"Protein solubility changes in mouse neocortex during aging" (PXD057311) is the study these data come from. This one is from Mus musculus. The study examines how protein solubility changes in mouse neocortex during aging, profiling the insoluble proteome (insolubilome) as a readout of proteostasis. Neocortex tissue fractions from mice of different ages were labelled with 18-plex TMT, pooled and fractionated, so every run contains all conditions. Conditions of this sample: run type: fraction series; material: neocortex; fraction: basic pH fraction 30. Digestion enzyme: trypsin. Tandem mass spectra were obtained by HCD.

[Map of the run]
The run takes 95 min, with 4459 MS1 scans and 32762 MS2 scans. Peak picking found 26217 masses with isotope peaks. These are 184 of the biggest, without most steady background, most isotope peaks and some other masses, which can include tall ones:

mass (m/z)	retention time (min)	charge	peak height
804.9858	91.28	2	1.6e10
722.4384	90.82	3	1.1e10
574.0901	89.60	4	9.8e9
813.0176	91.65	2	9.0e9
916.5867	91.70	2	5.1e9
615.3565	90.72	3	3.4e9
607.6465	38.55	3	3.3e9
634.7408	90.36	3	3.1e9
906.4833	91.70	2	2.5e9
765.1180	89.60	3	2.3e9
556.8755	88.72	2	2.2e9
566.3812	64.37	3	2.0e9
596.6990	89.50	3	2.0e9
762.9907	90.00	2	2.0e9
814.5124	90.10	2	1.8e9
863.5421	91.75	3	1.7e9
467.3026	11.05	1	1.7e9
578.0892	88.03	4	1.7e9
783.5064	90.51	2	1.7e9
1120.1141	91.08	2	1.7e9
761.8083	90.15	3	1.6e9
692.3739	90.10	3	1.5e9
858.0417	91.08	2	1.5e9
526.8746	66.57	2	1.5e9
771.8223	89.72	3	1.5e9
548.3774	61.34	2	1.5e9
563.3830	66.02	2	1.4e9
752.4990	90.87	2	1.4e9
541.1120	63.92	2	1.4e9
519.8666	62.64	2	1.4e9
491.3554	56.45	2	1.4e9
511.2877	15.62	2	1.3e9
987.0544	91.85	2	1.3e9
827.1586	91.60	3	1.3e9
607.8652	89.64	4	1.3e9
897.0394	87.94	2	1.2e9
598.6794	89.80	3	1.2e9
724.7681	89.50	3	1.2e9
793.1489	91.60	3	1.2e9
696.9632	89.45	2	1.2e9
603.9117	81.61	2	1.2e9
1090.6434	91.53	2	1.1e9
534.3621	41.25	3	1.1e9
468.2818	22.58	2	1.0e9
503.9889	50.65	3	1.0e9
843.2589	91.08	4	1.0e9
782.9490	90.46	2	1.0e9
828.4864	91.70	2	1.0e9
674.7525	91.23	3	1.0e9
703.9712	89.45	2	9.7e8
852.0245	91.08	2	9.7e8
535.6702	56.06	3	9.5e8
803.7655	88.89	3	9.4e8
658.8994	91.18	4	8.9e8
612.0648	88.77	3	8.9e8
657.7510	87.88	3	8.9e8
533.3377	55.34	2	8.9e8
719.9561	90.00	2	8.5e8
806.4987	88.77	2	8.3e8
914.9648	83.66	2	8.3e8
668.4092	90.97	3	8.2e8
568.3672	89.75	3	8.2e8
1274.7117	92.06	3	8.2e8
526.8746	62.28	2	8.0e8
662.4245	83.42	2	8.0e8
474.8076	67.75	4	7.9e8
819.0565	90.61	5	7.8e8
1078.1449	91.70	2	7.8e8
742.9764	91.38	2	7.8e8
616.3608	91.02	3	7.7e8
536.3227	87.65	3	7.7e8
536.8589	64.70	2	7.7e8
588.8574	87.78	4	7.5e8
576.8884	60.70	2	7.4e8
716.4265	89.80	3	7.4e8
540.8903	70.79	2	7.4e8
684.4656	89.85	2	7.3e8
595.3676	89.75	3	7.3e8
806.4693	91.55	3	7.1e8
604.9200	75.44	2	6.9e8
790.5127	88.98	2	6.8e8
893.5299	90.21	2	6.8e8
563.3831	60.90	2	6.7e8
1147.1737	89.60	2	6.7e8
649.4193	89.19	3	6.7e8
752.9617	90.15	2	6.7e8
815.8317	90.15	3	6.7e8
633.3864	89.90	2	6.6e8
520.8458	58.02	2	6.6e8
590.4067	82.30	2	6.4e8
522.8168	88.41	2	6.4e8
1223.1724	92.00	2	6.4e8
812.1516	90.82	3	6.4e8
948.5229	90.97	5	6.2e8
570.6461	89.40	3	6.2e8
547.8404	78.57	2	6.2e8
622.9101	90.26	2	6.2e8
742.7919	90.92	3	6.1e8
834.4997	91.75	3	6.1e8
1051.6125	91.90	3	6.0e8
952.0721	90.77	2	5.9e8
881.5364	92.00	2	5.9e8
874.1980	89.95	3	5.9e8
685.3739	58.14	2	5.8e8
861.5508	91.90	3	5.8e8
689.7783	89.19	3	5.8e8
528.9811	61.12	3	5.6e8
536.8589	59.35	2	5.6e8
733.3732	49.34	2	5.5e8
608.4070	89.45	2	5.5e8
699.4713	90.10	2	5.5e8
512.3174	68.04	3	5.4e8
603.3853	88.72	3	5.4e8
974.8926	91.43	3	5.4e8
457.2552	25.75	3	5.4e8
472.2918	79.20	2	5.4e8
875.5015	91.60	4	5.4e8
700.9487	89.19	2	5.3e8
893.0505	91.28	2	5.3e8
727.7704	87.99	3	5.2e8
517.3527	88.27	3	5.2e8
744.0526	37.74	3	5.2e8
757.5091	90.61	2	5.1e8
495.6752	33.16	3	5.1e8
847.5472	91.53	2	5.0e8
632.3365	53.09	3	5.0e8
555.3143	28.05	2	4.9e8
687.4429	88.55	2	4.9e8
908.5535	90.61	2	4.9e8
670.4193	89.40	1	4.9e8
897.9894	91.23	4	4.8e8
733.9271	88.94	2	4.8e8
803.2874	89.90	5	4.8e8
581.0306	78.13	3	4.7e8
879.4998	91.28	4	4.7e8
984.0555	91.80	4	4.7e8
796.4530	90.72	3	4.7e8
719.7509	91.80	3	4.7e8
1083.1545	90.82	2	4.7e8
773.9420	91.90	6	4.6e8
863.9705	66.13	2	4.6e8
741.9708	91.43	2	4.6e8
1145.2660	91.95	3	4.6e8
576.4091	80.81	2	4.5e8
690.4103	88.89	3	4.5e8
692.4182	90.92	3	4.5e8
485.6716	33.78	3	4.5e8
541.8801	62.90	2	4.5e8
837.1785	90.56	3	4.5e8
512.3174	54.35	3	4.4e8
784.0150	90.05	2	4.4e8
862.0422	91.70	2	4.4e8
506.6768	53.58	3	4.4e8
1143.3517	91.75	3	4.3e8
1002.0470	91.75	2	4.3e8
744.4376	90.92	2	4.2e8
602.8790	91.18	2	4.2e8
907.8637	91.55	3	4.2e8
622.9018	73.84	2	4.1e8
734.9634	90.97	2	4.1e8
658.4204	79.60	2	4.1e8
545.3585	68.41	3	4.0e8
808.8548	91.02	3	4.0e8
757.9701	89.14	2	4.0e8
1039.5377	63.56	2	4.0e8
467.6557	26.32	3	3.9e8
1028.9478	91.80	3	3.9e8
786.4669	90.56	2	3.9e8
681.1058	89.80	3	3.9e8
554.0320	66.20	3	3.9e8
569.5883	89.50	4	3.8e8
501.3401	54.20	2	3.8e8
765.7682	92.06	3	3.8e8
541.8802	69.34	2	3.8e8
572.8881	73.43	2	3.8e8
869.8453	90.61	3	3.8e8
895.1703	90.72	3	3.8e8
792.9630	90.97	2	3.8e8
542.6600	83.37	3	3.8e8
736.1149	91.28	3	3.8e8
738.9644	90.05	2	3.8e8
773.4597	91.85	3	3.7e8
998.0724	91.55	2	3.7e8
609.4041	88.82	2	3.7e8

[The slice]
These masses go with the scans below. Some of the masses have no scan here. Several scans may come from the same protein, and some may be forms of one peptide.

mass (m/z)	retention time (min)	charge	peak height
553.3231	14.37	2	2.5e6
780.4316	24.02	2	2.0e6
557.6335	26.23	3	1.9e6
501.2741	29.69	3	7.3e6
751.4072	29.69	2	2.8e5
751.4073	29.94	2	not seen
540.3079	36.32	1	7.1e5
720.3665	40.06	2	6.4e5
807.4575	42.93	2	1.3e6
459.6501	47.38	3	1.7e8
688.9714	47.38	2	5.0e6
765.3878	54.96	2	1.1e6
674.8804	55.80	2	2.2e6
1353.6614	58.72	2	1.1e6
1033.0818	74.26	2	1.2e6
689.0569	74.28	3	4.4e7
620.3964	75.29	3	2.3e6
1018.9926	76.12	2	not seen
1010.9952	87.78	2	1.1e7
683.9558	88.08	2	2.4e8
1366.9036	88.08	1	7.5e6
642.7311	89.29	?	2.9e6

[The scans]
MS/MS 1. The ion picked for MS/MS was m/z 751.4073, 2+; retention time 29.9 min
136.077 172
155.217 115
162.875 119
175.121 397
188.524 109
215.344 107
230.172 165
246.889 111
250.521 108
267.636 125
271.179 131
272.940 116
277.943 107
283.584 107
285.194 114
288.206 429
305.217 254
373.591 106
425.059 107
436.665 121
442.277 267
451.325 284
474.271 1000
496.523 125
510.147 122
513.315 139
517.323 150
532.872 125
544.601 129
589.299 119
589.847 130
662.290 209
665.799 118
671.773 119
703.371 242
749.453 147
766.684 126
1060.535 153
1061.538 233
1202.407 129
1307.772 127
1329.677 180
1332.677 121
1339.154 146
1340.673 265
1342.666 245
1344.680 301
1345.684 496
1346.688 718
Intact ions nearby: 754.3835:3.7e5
Annotation:
175.12,y1
271.18,y2-NH3
288.21,y2
305.22,intact tag
442.28,b1
474.27,y4
513.32,b2
589.30,y5
1060.54,y10
Peptide: (tmtpro)-HATGIEDGELR
How sure: almost certain
Protein: Cullin-4B (Cul4b, A2A432)

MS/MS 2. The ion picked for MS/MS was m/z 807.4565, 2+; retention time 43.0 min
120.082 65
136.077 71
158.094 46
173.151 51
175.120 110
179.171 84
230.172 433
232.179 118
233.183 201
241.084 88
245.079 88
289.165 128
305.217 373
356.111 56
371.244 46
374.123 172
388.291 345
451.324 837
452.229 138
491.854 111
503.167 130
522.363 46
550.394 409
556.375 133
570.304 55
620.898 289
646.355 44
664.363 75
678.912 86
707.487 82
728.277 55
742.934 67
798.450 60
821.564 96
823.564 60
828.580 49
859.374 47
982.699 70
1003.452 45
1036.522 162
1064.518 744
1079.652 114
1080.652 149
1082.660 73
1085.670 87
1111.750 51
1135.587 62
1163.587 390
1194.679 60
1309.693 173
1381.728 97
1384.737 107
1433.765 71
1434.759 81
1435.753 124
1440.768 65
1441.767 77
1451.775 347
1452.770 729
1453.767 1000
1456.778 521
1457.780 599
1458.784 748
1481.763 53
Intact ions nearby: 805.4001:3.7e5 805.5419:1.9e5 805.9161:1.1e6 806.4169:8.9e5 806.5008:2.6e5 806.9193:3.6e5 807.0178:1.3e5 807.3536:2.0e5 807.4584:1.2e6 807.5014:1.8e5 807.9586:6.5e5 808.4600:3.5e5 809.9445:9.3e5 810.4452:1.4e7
Annotation:
241.08,b2-H2O
305.22,intact tag
356.11,b3-H2O
374.12,b3
451.32,y1
503.17,b4
550.39,y2
556.38,y4++
620.90,y5++
742.93,y7++
798.45,precursor-H2O++
982.70,y3
1036.52,a6
1064.52,b6
1111.75,y4
1135.59,a7
1163.59,b7
Peptide: (ac)-SEDEEK(tmtpro)VK(tmtpro)
How sure: almost certain
Protein: Syntaxin-17 (Stx17, Q9D0I4)

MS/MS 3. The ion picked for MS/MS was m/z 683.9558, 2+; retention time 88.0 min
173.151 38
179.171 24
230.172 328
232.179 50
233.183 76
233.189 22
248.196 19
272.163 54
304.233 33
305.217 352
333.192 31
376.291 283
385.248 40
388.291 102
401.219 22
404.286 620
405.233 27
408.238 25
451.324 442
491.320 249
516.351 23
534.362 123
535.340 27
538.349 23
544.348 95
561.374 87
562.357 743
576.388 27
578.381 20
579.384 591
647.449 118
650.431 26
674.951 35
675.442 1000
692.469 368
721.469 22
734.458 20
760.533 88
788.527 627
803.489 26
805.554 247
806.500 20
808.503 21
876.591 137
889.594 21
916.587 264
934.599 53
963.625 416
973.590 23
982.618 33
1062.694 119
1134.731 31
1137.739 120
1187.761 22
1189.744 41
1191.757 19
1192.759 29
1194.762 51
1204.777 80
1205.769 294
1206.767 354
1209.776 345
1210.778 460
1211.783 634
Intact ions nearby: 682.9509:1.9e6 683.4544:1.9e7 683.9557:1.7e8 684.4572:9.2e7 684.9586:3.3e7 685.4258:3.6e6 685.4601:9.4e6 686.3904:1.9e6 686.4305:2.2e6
Annotation:
272.16,internal SAL
305.22,intact tag
376.29,a1
385.25,internal SALI
404.29,b1
451.32,y1
491.32,b2
534.36,a3
544.35,b3-H2O
561.37,y2-H2O
562.36,b3
579.38,y2
647.45,a4
674.95,precursor-H2O++
675.44,b4
692.47,y3
760.53,a5
788.53,b5
805.55,y4
876.59,y5
916.59,b6
963.63,y6
Peptide: (tmtpro)-VSALIQK(tmtpro)
How sure: almost certain
Protein: Bleomycin hydrolase (Blmh, Q8R016)

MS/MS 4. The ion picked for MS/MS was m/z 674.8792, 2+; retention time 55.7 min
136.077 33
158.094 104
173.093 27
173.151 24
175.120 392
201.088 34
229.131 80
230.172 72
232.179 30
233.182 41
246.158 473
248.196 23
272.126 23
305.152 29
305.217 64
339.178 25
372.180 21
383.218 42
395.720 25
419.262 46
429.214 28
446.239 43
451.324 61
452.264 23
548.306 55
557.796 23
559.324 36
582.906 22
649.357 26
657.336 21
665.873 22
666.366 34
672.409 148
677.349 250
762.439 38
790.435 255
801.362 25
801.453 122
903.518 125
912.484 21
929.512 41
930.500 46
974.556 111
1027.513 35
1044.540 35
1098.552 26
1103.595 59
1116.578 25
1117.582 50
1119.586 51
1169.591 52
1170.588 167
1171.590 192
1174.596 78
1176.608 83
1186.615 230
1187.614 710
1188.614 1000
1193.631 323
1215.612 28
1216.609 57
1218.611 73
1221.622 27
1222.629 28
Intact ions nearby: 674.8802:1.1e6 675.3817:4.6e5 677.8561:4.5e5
Annotation:
158.09,y1-NH3
175.12,y1
229.13,y2-NH3
246.16,y2
272.13,internal AEA
305.22,intact tag
372.18,internal EEL
419.26,b1
429.21,y4-NH3
446.24,y4
548.31,b2
559.32,y5
649.36,a3
665.87,precursor-H2O++
666.37,precursor-NH3++
672.41,y6
677.35,b3
762.44,a4
790.44,b4
801.45,y7
903.52,b5
912.48,y8-H2O
930.50,y8
974.56,b6
1103.60,b7
Peptide: (tmtpro)-NEELLAEAR
How sure: almost certain
Protein: Dystrophin-related protein 2 (Drp2, Q05AA6)

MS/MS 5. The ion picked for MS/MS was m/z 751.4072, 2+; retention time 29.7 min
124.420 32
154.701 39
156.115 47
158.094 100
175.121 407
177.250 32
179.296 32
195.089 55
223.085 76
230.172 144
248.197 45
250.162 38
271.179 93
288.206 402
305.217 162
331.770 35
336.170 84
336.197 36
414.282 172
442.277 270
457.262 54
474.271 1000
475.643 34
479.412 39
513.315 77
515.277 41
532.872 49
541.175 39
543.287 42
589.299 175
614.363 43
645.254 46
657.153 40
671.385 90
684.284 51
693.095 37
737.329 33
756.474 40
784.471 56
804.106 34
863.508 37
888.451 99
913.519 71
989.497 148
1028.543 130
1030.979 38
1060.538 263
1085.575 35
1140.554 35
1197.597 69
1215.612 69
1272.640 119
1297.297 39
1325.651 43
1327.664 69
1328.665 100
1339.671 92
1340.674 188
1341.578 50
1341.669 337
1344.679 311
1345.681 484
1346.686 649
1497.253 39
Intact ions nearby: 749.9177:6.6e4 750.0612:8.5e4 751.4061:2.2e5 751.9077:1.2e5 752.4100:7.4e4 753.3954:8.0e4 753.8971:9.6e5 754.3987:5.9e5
The same precursor as scan 1 and at about the same time. Recurring here: scan 1's b1, b2, y1, y2, y4, y5 and y10.
Annotation:
158.09,y1-NH3
175.12,y1
271.18,y2-NH3
288.21,y2
305.22,intact tag
414.28,a1
442.28,b1
457.26,b6++
474.27,y4
513.32,b2
543.29,b8++
589.30,y5
614.36,b3
671.39,b4
756.47,a5
784.47,b5
888.45,y8
913.52,b6
989.50,y9
1028.54,b7
1060.54,y10
1085.58,b8
Peptide: (tmtpro)-HATGIEDGELR
How sure: almost certain
Protein: Cullin-4B (Cul4b, A2A432)

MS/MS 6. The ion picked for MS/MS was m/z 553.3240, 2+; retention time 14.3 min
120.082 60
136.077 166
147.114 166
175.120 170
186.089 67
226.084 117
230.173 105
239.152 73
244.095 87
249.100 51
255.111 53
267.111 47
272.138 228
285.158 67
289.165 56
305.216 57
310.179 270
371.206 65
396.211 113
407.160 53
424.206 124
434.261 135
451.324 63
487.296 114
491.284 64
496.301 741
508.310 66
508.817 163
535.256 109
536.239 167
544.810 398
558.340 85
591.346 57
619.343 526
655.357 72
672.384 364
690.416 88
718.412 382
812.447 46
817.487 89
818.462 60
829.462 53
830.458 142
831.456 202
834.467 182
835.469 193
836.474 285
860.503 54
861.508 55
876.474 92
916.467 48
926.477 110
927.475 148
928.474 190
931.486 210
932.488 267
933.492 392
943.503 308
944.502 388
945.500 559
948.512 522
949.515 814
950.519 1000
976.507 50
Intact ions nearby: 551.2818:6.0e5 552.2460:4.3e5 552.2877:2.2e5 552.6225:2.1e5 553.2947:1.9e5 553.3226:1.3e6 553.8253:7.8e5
Annotation:
272.14,y2-NH3
285.16,internal GQV
289.17,y2
305.22,intact tag
371.21,y3-NH3
434.26,b1
491.28,b2
544.81,precursor-NH3++
591.35,a3
619.34,b3
655.36,y6-NH3
672.38,y6
690.42,a4
718.41,b4
817.49,b5
Peptide: (tmtpro)-EGQVVRN
How sure: almost certain
Protein: Small ribosomal subunit protein mS26 (Mrps26, Q80ZS3)

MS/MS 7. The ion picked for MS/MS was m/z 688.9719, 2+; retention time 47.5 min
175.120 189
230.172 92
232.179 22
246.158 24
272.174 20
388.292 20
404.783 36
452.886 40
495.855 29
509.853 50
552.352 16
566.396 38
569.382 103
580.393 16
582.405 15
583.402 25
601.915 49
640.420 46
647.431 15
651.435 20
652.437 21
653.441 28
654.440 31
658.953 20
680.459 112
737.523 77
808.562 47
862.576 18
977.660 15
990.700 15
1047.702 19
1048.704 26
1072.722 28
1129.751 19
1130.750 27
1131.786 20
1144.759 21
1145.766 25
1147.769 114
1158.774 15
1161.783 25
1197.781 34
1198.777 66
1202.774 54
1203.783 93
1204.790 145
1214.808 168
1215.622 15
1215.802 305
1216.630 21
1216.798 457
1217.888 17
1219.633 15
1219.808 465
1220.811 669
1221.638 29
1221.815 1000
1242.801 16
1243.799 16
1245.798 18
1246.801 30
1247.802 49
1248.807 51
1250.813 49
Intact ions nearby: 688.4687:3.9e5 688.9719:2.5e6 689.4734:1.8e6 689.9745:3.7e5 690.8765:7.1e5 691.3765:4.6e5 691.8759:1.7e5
Annotation:
175.12,y1
246.16,y2
509.85,b4++
552.35,y5-NH3
566.40,b5++
569.38,y5
601.92,b6++
640.42,y6
680.46,precursor-NH3++
737.52,b1
808.56,b2
1131.79,b5
Peptide: (tmtpro)-K(tmtpro)APLLAR
How sure: highly likely
Protein: Ankyrin-2 (Ank2, Q8C8R3)

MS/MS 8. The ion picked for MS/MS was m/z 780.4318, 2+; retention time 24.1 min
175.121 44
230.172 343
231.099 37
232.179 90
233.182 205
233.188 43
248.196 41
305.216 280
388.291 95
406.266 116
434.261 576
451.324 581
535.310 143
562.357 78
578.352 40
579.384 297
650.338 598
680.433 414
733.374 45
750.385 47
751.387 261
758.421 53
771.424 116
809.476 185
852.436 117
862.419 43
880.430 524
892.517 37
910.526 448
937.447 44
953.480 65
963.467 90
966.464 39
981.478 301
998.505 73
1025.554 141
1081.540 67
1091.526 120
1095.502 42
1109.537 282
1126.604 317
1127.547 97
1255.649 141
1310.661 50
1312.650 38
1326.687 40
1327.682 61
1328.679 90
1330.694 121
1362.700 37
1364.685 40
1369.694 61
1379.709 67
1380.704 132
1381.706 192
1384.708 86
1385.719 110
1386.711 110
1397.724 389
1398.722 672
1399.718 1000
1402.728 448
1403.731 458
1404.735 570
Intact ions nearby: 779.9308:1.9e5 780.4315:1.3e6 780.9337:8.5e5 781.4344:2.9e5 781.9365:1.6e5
Annotation:
231.10,internal TE
305.22,intact tag
406.27,a1
434.26,b1
451.32,y1
535.31,b2
562.36,y2-NH3
579.38,y2
650.34,b3
680.43,y3
733.37,b4-H2O
751.39,b4
771.42,precursor-H2O++
809.48,y4
852.44,a5
862.42,b5-H2O
880.43,b5
892.52,y5-H2O
910.53,y5
953.48,a6
963.47,b6-H2O
981.48,b6
1025.55,y6
1081.54,a7
1091.53,b7-H2O
1109.54,b7
1126.60,y7
Peptide: (tmtpro)-ETDTETQK(tmtpro)
How sure: almost certain
Protein: Erbin (Erbin, Q80TH2)

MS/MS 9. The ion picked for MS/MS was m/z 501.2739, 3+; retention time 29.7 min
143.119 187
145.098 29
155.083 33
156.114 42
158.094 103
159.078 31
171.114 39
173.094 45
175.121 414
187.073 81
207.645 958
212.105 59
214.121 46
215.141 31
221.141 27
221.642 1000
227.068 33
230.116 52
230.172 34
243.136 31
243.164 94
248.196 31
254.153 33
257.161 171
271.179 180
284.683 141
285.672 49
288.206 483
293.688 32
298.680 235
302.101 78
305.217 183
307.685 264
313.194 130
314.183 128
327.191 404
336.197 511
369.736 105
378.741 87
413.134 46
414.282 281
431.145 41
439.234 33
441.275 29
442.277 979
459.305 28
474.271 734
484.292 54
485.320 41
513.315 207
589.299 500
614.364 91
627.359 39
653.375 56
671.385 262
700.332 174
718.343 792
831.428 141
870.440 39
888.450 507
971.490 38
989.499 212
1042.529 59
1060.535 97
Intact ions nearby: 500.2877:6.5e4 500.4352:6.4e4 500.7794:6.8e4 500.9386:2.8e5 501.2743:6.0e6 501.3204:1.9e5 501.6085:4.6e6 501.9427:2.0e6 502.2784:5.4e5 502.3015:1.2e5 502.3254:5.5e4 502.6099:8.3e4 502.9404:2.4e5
The same neutral mass as scan 5, at another charge and at about the same time. Recurring here: that scan's b4, y1, y2, y4, y5, y8, y9 and y10.
Annotation:
143.12,internal GI-CO
145.10,internal AT-CO
155.08,internal AT-H2O
158.09,y1-NH3
159.08,internal TG
171.11,internal GI
173.09,internal AT
175.12,y1
187.07,internal GE
212.11,internal ATG-H2O
215.14,internal IE-CO
221.64,b1++
230.12,internal ATG
243.14,internal IE
257.16,b2++
271.18,y2-NH3
288.21,y2
298.68,b3-H2O++
302.10,internal EDG
305.22,intact tag
307.69,b3++
327.19,b4-H2O++
336.20,b4++
414.28,a1
431.15,internal EDGE
442.28,b1
474.27,y4
485.32,a2
513.32,b2
589.30,y5
614.36,b3
653.38,b4-H2O
671.39,b4
700.33,y6-H2O
718.34,y6
831.43,y7
870.44,y8-H2O
888.45,y8
971.49,y9-H2O
989.50,y9
1042.53,y10-H2O
1060.54,y10
Peptide: (tmtpro)-HATGIEDGELR
How sure: almost certain
Protein: Cullin-4B (Cul4b, A2A432)

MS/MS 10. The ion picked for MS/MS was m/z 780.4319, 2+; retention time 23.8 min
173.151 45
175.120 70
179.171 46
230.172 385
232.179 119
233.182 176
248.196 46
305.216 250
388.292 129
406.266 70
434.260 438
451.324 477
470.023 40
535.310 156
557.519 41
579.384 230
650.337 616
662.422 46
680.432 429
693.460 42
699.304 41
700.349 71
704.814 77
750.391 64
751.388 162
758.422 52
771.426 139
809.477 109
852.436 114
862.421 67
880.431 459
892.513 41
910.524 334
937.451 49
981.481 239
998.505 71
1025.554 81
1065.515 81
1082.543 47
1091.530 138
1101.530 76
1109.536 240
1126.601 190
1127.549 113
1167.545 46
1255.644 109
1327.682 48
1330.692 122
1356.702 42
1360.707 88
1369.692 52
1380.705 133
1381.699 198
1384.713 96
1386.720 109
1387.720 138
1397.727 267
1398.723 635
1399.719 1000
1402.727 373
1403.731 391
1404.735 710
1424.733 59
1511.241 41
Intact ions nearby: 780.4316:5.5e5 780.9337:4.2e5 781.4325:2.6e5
The same precursor as scan 8 and at about the same time. The peaks in common include that scan's b7, y1, y2, y3, y4, y5, y6 and y7.
Annotation:
305.22,intact tag
406.27,a1
434.26,b1
451.32,y1
535.31,b2
579.38,y2
650.34,b3
662.42,y3-H2O
680.43,y3
751.39,b4
771.43,precursor-H2O++
809.48,y4
852.44,a5
862.42,b5-H2O
880.43,b5
892.51,y5-H2O
910.52,y5
981.48,b6
1025.55,y6
1091.53,b7-H2O
1109.54,b7
1126.60,y7
Peptide: (tmtpro)-ETDTETQK(tmtpro)
How sure: almost certain
Protein: Erbin (Erbin, Q80TH2)

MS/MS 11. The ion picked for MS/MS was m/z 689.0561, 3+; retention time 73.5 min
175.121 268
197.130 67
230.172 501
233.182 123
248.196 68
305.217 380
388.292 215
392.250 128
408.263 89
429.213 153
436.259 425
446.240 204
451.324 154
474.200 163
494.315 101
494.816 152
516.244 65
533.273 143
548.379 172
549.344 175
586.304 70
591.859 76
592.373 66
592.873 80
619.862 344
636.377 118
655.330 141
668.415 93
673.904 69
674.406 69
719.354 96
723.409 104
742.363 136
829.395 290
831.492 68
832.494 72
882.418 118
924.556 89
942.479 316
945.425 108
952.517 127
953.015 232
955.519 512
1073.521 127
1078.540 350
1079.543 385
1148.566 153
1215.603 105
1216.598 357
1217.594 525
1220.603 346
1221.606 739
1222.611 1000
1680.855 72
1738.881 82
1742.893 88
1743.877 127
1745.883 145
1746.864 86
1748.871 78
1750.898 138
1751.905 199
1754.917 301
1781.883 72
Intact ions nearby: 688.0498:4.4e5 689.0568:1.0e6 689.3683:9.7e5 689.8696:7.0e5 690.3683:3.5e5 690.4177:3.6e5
Annotation:
175.12,y1
305.22,intact tag
392.25,b1
429.21,y4-NH3
446.24,y4
494.32,b3++
516.24,y5-NH3
533.27,y5
592.37,b5++
592.87,b5++ M+1
673.90,b6++
674.41,b6++ M+1
719.35,y6
882.42,y7
1078.54,y9
1079.54,y9 M+1
Peptide: (tmtpro)-SYK(tmtpro)PVYWSPSSR
How sure: highly likely
Protein: Isoleucine--tRNA ligase, mitochondrial (Iars2, Q8BIJ6)

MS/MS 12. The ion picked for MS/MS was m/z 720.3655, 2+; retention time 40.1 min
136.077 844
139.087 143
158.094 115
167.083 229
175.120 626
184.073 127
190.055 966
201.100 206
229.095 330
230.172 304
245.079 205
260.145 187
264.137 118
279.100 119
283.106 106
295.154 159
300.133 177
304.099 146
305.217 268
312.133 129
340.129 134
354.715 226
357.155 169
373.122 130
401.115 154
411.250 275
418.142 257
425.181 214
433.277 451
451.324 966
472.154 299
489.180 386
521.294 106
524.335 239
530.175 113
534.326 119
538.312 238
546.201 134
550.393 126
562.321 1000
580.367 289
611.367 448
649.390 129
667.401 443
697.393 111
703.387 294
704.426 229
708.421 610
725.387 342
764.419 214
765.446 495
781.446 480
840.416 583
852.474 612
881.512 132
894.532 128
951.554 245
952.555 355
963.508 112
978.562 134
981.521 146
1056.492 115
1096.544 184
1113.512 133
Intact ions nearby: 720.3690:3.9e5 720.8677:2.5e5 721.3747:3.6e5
Annotation:
190.06,b1
300.13,internal NNA
304.10,b2
305.22,intact tag
357.16,internal NNAG
401.12,b3-NH3
418.14,b3
425.18,b4-CH4SO
451.32,y1
472.15,b4-NH3
489.18,b4
546.20,b5
580.37,y2
649.39,y3-H2O
667.40,y3
764.42,y4-NH3
781.45,y4
894.53,y5
951.55,y6
Peptide: (ac)-M(ox)NNAGLNSEK(tmtpro)
How sure: almost certain
Protein: Bleomycin hydrolase (Blmh, Q8R016)

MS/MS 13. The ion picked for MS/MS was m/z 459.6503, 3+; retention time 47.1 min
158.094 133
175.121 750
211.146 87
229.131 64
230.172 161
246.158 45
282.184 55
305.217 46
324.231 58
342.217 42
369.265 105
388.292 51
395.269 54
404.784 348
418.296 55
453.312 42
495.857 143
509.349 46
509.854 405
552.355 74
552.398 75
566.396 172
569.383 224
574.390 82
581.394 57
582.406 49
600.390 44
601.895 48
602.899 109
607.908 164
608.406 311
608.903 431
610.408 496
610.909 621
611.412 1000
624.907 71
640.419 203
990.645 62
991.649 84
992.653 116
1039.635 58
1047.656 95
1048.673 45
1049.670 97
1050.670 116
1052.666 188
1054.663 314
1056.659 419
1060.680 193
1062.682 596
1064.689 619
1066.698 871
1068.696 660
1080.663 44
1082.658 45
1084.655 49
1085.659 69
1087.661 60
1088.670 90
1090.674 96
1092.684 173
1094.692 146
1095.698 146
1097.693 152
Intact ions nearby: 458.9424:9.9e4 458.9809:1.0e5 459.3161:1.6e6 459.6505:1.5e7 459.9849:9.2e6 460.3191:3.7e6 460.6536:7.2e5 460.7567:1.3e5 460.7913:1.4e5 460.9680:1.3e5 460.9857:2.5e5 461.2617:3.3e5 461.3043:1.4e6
The same neutral mass as scan 7, at another charge and at about the same time. Recurring here: scan 7's b4++, b5++, y1, y2, y5 and y6.
Annotation:
158.09,y1-NH3
175.12,y1
229.13,y2-NH3
246.16,y2
282.18,internal APL
305.22,intact tag
324.23,internal PLL
342.22,y3-NH3
369.27,b1++
395.27,internal APLL
404.78,b2++
453.31,b3++
509.85,b4++
552.36,y5-NH3
566.40,b5++
569.38,y5
640.42,y6
Peptide: (tmtpro)-K(tmtpro)APLLAR
How sure: almost certain
Protein: Ankyrin-2 (Ank2, Q8C8R3)

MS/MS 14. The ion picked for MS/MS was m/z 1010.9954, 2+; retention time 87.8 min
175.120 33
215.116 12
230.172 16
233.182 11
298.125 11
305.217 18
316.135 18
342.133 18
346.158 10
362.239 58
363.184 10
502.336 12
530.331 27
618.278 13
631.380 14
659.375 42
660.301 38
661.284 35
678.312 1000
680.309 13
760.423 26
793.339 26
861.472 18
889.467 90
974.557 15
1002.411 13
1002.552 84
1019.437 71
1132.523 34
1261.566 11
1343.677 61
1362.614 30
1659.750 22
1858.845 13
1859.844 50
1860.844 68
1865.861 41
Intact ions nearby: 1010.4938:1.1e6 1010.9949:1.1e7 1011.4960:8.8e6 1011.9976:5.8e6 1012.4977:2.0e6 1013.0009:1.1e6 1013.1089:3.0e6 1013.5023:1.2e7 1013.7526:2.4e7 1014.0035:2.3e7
Annotation:
175.12,y1
215.12,y2-NH3
298.13,internal PSM-H2O
305.22,intact tag
316.14,internal PSM
342.13,internal PED
346.16,y3-NH3
362.24,b1
363.18,y3
502.34,a3
530.33,b3
631.38,a4
659.38,b4
660.30,y6-H2O
661.28,y6-NH3
678.31,y6
760.42,b5
793.34,y7
861.47,a6
889.47,b6
974.56,a7
1002.41,y9-NH3
1002.55,b7
1019.44,y9
1132.52,y10
1261.57,y11
1343.68,b10
1362.61,y12
1659.75,y15
Peptide: (tmtpro)-GPAETELPEDPSMMGR
How sure: almost certain
Protein: Isoform 12 of Potassium voltage-gated channel subfamily KQT member 2 (Kcnq2, Q9Z351-12) (or a close relative)

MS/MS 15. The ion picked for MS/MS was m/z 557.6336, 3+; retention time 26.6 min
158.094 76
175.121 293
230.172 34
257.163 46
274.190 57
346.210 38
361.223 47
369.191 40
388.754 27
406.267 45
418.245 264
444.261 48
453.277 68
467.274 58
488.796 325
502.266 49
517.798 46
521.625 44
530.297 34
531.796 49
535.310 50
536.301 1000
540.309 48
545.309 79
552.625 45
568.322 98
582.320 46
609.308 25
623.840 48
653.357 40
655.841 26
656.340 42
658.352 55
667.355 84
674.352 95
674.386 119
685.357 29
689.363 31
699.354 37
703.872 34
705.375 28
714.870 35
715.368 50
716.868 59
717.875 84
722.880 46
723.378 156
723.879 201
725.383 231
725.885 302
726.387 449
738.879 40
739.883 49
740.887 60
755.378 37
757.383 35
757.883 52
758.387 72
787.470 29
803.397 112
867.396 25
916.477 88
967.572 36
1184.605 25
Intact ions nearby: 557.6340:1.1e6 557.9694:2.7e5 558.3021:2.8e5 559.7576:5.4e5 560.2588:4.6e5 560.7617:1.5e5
Annotation:
158.09,y1-NH3
175.12,y1
257.16,y2-NH3
274.19,y2
346.21,b3++
361.22,y3
406.27,b1
444.26,y4-CH4SO
467.27,b5++
531.80,b6++
535.31,b2
536.30,precursor-CH4SO+++
545.31,y5-CH4SO
582.32,b7++
609.31,y5
655.84,b8++
674.35,y6-CH4SO
674.39,b3-NH3
699.35,b9++
739.88,b10-H2O++
787.47,b4-NH3
803.40,y7-CH4SO
867.40,y7
916.48,y8-CH4SO
Peptide: (tmtpro)-TERIEETM(ox)SVR
How sure: almost certain
Protein: Ankyrin-2 (Ank2, Q8C8R3)

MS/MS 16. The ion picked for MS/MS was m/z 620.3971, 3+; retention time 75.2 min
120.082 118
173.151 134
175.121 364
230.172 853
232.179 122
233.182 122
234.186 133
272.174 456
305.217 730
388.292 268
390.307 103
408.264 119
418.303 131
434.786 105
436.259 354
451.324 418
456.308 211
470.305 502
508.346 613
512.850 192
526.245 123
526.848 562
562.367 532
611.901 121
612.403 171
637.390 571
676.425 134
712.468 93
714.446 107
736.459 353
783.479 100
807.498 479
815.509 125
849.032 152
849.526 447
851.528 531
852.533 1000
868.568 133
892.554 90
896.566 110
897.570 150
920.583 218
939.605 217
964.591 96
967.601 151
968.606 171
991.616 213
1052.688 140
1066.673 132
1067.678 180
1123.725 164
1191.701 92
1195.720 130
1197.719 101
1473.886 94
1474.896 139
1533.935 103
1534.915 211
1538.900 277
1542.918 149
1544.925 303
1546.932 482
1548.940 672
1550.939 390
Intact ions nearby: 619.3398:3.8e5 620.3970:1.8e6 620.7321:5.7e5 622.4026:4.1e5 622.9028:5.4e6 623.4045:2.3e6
Annotation:
305.22,intact tag
408.26,a1
434.79,b2++
436.26,b1
451.32,y1
470.31,b3++
508.35,y2
526.85,b4++
562.37,b5++
611.90,b6++
612.40,b6++ M+1
637.39,y3
676.43,b7++
712.47,y8++
736.46,y4
807.50,y5
868.57,b2
920.58,y6
939.61,b3
991.62,y7
1052.69,b4
1123.73,b5
Peptide: (tmtpro)-MK(tmtpro)ALAVEGK(tmtpro)
How sure: almost certain
Protein: Spectrin beta chain, non-erythrocytic 1 (Sptbn1, Q62261)

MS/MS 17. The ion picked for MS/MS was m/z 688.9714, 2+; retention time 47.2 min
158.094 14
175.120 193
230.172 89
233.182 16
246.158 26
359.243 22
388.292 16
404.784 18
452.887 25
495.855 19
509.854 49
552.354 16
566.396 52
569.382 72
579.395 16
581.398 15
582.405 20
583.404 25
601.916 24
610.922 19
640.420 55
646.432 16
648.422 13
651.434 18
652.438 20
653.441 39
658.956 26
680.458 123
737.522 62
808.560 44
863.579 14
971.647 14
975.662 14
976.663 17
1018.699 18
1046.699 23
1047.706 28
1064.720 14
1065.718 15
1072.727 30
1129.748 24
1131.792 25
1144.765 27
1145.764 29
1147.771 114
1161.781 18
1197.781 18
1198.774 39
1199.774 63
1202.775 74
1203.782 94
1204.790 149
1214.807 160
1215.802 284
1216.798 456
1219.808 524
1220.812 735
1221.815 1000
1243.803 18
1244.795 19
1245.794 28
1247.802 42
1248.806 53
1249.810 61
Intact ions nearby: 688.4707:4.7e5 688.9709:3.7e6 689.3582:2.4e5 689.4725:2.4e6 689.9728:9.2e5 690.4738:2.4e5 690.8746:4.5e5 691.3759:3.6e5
Same neutral mass as scan 13, in a different charge state and at about the same time. The peaks in common include that scan's b4++, b5++, y1, y2, y5 and y6.
Annotation:
158.09,y1-NH3
175.12,y1
246.16,y2
359.24,y3
509.85,b4++
552.35,y5-NH3
566.40,b5++
569.38,y5
601.92,b6++
640.42,y6
680.46,precursor-NH3++
737.52,b1
808.56,b2
1018.70,b4
1131.79,b5
Peptide: (tmtpro)-K(tmtpro)APLLAR
How sure: highly likely
Protein: Ankyrin-2 (Ank2, Q8C8R3)

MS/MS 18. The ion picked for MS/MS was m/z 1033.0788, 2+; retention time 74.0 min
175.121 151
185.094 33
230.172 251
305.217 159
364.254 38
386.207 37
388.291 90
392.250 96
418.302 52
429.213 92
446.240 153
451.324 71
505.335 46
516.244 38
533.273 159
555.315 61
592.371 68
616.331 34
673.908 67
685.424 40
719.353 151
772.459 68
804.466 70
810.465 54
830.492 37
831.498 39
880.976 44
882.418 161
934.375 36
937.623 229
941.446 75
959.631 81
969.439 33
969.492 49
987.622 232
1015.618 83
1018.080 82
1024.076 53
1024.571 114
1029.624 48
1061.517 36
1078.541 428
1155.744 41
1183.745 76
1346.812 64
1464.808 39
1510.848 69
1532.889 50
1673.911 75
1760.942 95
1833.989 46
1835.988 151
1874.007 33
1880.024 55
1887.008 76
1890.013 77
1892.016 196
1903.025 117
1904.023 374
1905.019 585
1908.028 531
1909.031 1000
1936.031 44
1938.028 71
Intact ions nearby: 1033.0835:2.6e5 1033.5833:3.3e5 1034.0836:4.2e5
The same neutral mass as scan 11, in a different charge state. Shared peaks include scan 11's b1, b6++, y1, y4, y5, y6, y7 and y9.
Annotation:
175.12,y1
305.22,intact tag
364.25,a1
392.25,b1
429.21,y4-NH3
446.24,y4
516.24,y5-NH3
533.27,y5
555.32,b2
673.91,b6++
719.35,y6
810.47,b8++
882.42,y7
959.63,a3
987.62,b3
1024.08,precursor-H2O++
1024.57,precursor-NH3++
1061.52,y9-NH3
1078.54,y9
1155.74,a5
1183.75,b5
1346.81,b6
1510.85,y10
1532.89,b7
1673.91,y11
1874.01,b11-NH3
Peptide: (tmtpro)-SYK(tmtpro)PVYWSPSSR
How sure: almost certain
Protein: Isoleucine--tRNA ligase, mitochondrial (Iars2, Q8BIJ6)

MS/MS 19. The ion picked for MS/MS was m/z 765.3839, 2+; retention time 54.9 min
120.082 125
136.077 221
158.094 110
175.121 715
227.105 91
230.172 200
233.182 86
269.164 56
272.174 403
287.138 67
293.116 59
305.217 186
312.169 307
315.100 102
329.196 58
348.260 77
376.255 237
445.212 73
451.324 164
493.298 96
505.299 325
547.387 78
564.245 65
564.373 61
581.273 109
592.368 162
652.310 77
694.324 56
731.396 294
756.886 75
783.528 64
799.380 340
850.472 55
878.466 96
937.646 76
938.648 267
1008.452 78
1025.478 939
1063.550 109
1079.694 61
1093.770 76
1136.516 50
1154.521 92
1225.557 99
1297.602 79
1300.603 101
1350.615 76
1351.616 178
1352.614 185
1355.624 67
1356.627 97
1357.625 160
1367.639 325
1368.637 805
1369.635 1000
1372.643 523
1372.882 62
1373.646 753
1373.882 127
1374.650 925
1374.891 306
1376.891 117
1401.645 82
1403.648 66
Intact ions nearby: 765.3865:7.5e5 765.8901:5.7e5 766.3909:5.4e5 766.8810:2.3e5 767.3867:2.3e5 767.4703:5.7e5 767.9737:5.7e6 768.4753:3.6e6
Annotation:
120.08,immonium F
136.08,immonium Y
158.09,y1-NH3
175.12,y1
287.14,y2-NH3
305.22,intact tag
348.26,a1
376.26,b1
445.21,internal PEFA
505.30,b2
564.25,y5-NH3
581.27,y5
652.31,y6
731.40,b4
799.38,y7
850.47,a5
878.47,b5
1008.45,y9-NH3
1025.48,y9
1063.55,b8
1136.52,y10-H2O
1154.52,y10
Peptide: (tmtpro)-AEPEFAGGYER
How sure: highly likely
Protein: Isoform 2 of Gametogenetin-binding protein 2 (Ggnbp2, Q5SV77-2) (or a close relative)

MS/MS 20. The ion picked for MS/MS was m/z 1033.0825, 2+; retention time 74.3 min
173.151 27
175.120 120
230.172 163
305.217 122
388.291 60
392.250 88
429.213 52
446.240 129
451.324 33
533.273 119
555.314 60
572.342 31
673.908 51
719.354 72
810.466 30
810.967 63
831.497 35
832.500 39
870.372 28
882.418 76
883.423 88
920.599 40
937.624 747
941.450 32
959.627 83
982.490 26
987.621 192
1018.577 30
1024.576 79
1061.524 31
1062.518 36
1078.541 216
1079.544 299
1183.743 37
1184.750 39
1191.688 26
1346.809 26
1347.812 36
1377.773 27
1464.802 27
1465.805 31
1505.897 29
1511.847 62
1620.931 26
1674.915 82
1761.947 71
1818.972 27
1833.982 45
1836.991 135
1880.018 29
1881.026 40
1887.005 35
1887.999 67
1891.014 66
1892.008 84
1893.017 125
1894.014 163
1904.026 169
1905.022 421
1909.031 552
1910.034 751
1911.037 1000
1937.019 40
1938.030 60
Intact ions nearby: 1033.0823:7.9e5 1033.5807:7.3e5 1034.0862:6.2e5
Same neutral mass as scan 11, in a different charge state. The peaks in common include scan 11's b1, b6++, y1, y4, y5, y6, y7 and y9.
Annotation:
175.12,y1
305.22,intact tag
392.25,b1
429.21,y4-NH3
446.24,y4
533.27,y5
555.31,b2
673.91,b6++
719.35,y6
810.47,b8++
882.42,y7
959.63,a3
987.62,b3
1024.58,precursor-NH3++
1061.52,y9-NH3
1062.52,y9-NH3 M+1
1078.54,y9
1183.74,b5
1184.75,b5 M+1
1346.81,b6
1347.81,b6 M+1
Peptide: (tmtpro)-SYK(tmtpro)PVYWSPSSR
How sure: almost certain
Protein: Isoleucine--tRNA ligase, mitochondrial (Iars2, Q8BIJ6)

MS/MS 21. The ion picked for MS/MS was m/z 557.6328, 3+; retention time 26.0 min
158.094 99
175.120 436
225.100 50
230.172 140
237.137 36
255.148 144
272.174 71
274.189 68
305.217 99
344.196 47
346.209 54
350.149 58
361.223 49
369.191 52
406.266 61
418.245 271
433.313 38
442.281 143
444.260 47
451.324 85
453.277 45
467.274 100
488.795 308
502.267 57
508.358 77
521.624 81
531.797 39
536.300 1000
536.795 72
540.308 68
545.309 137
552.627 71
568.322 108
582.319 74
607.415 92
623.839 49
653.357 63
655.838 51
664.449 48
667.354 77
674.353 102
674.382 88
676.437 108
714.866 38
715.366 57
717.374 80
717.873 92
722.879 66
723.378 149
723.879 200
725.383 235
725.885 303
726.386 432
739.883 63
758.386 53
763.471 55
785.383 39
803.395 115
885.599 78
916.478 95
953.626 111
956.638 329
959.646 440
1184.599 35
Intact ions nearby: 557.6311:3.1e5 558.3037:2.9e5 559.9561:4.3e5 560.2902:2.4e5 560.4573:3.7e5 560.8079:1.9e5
Same precursor as scan 15. Shared peaks include scan 15's b3++, b5++, b6++, b7++, b8++, y1, y2 and y3.
Annotation:
158.09,y1-NH3
175.12,y1
274.19,y2
305.22,intact tag
344.20,y3-NH3
346.21,b3++
361.22,y3
406.27,b1
444.26,y4-CH4SO
467.27,b5++
531.80,b6++
536.30,precursor-CH4SO+++
545.31,y5-CH4SO
582.32,b7++
655.84,b8++
674.35,y6-CH4SO
674.38,b3-NH3
739.88,b10-H2O++
803.40,y7-CH4SO
916.48,y8-CH4SO
Peptide: (tmtpro)-TERIEETM(ox)SVR
How sure: almost certain
Protein: Ankyrin-2 (Ank2, Q8C8R3)

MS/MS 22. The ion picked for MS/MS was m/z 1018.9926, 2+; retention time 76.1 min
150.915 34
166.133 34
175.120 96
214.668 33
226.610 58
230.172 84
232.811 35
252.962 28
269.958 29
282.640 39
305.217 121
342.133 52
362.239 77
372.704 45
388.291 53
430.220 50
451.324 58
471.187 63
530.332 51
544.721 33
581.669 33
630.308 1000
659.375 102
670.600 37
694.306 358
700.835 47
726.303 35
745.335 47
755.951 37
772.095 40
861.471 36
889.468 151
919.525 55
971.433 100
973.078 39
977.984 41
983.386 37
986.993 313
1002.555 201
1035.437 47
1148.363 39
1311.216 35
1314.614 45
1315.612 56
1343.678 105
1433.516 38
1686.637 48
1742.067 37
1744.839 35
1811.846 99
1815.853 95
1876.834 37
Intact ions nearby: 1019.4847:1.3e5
Annotation:
175.12,y1
305.22,intact tag
342.13,internal PED
362.24,b1
530.33,b3
630.31,y6-CH4SO
659.38,b4
694.31,y6
745.34,y7-CH4SO
861.47,a6
889.47,b6
971.43,y9-CH4SO
986.99,precursor-CH4SO++
1002.56,b7
1035.44,y9
1314.61,y12-CH4SO
1315.61,y12-CH4SO M+1
1343.68,b10
Peptide: (tmtpro)-GPAETELPEDPSM(ox)MGR
How sure: about even
Alternative assignments: (tmtpro)-GPAETELPEDPSMM(ox)GR [about even]
The site of the modification is ambiguous.
Protein: Isoform 12 of Potassium voltage-gated channel subfamily KQT member 2 (Kcnq2, Q9Z351-12) (or a close relative)

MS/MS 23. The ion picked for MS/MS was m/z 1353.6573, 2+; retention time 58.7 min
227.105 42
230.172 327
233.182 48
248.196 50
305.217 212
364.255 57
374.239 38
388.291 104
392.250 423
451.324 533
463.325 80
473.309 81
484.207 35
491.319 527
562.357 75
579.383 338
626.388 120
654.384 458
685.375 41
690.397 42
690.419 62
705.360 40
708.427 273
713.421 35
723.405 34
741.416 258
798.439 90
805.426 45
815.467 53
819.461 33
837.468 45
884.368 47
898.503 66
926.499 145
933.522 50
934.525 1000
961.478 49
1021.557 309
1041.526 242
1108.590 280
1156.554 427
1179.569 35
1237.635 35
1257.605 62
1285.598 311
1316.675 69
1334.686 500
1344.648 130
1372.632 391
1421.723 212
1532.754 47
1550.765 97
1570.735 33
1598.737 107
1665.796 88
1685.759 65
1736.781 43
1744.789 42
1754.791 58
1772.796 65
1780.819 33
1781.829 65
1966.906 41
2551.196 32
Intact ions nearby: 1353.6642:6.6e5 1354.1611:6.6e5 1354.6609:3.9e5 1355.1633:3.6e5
Annotation:
227.11,internal PE
305.22,intact tag
364.26,a1
392.25,b1
451.32,y1
463.33,a2
473.31,b2-H2O
484.21,internal PEEQ
491.32,b2
562.36,y2-NH3
579.38,y2
626.39,a3
654.38,b3
690.42,y3-H2O
708.43,y3
713.42,a4
723.41,b4-H2O
741.42,b4
798.44,b5
819.46,y4-H2O
837.47,y4
898.50,a6
926.50,b6
934.53,y5
1021.56,y6
1041.53,b7
1108.59,y7
1156.55,b8
1237.64,y8
1257.61,a9
1285.60,b9
1316.68,y9-H2O
1334.69,y9
1344.65,precursor-H2O++
1372.63,b10
1421.72,y10
1532.75,y11-H2O
1550.77,y11
1570.74,a12
1598.74,b12
1665.80,y12
1685.76,b13
1744.79,a14
1754.79,b14-H2O
1772.80,b14
1780.82,y13
1781.83,y13 M+1
Peptide: (tmtpro)-SVYSGQDDESPESSPEEQK(tmtpro)
How sure: almost certain
Protein: Ankyrin-2 (Ank2, Q8C8R3)

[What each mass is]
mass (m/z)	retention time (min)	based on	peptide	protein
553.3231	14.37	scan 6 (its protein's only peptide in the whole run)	(tmtpro)-EGQVVRN	Mrps26 (rests on one peptide)
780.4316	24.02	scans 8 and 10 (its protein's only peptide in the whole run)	(tmtpro)-ETDTETQK(tmtpro)	Erbin (rests on one peptide)
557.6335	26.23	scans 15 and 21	(tmtpro)-TERIEETM(ox)SVR	Ank2
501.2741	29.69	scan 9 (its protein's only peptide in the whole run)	(tmtpro)-HATGIEDGELR	Cul4b (rests on one peptide)
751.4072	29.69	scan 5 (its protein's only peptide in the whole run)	(tmtpro)-HATGIEDGELR	Cul4b (rests on one peptide)
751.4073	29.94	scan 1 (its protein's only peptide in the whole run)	(tmtpro)-HATGIEDGELR	Cul4b (rests on one peptide)
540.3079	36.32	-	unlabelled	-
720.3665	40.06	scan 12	(ac)-M(ox)NNAGLNSEK(tmtpro)	Blmh
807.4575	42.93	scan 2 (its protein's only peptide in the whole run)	(ac)-SEDEEK(tmtpro)VK(tmtpro)	Stx17 (rests on one peptide)
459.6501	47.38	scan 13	(tmtpro)-K(tmtpro)APLLAR	Ank2
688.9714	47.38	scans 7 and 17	(tmtpro)-K(tmtpro)APLLAR	Ank2
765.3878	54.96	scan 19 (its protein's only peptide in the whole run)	(tmtpro)-AEPEFAGGYER	Ggnbp2 (or a close relative) (rests on one peptide)
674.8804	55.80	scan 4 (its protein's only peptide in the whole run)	(tmtpro)-NEELLAEAR	Drp2 (rests on one peptide)
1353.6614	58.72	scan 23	(tmtpro)-SVYSGQDDESPESSPEEQK(tmtpro)	Ank2
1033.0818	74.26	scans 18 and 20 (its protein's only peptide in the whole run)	(tmtpro)-SYK(tmtpro)PVYWSPSSR	Iars2 (rests on one peptide)
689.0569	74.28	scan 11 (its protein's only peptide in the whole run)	(tmtpro)-SYK(tmtpro)PVYWSPSSR	Iars2 (rests on one peptide)
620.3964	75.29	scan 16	(tmtpro)-MK(tmtpro)ALAVEGK(tmtpro)	Sptbn1
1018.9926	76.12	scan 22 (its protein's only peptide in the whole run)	(tmtpro)-GPAETELPEDPSM(ox)MGR (site uncertain)	Kcnq2 (or a close relative) (rests on one peptide)
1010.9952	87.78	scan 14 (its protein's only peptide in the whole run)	(tmtpro)-GPAETELPEDPSMMGR	Kcnq2 (or a close relative) (rests on one peptide)
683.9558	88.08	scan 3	(tmtpro)-VSALIQK(tmtpro)	Blmh
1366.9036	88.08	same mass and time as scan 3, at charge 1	(tmtpro)-VSALIQK(tmtpro)	Blmh
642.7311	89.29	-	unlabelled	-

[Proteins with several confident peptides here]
- Scans 3 and 12: 2 peptides of Bleomycin hydrolase (Blmh, Q8R016). These scans cover residues 1-17 of its 455 residues.
- Scans 7, 13, 15, 17, 21 and 23: 3 peptides of Ankyrin-2 (Ank2, Q8C8R3). These scans cover residues 322-328, 1941-1951 and 3217-3235 of its 3898 residues.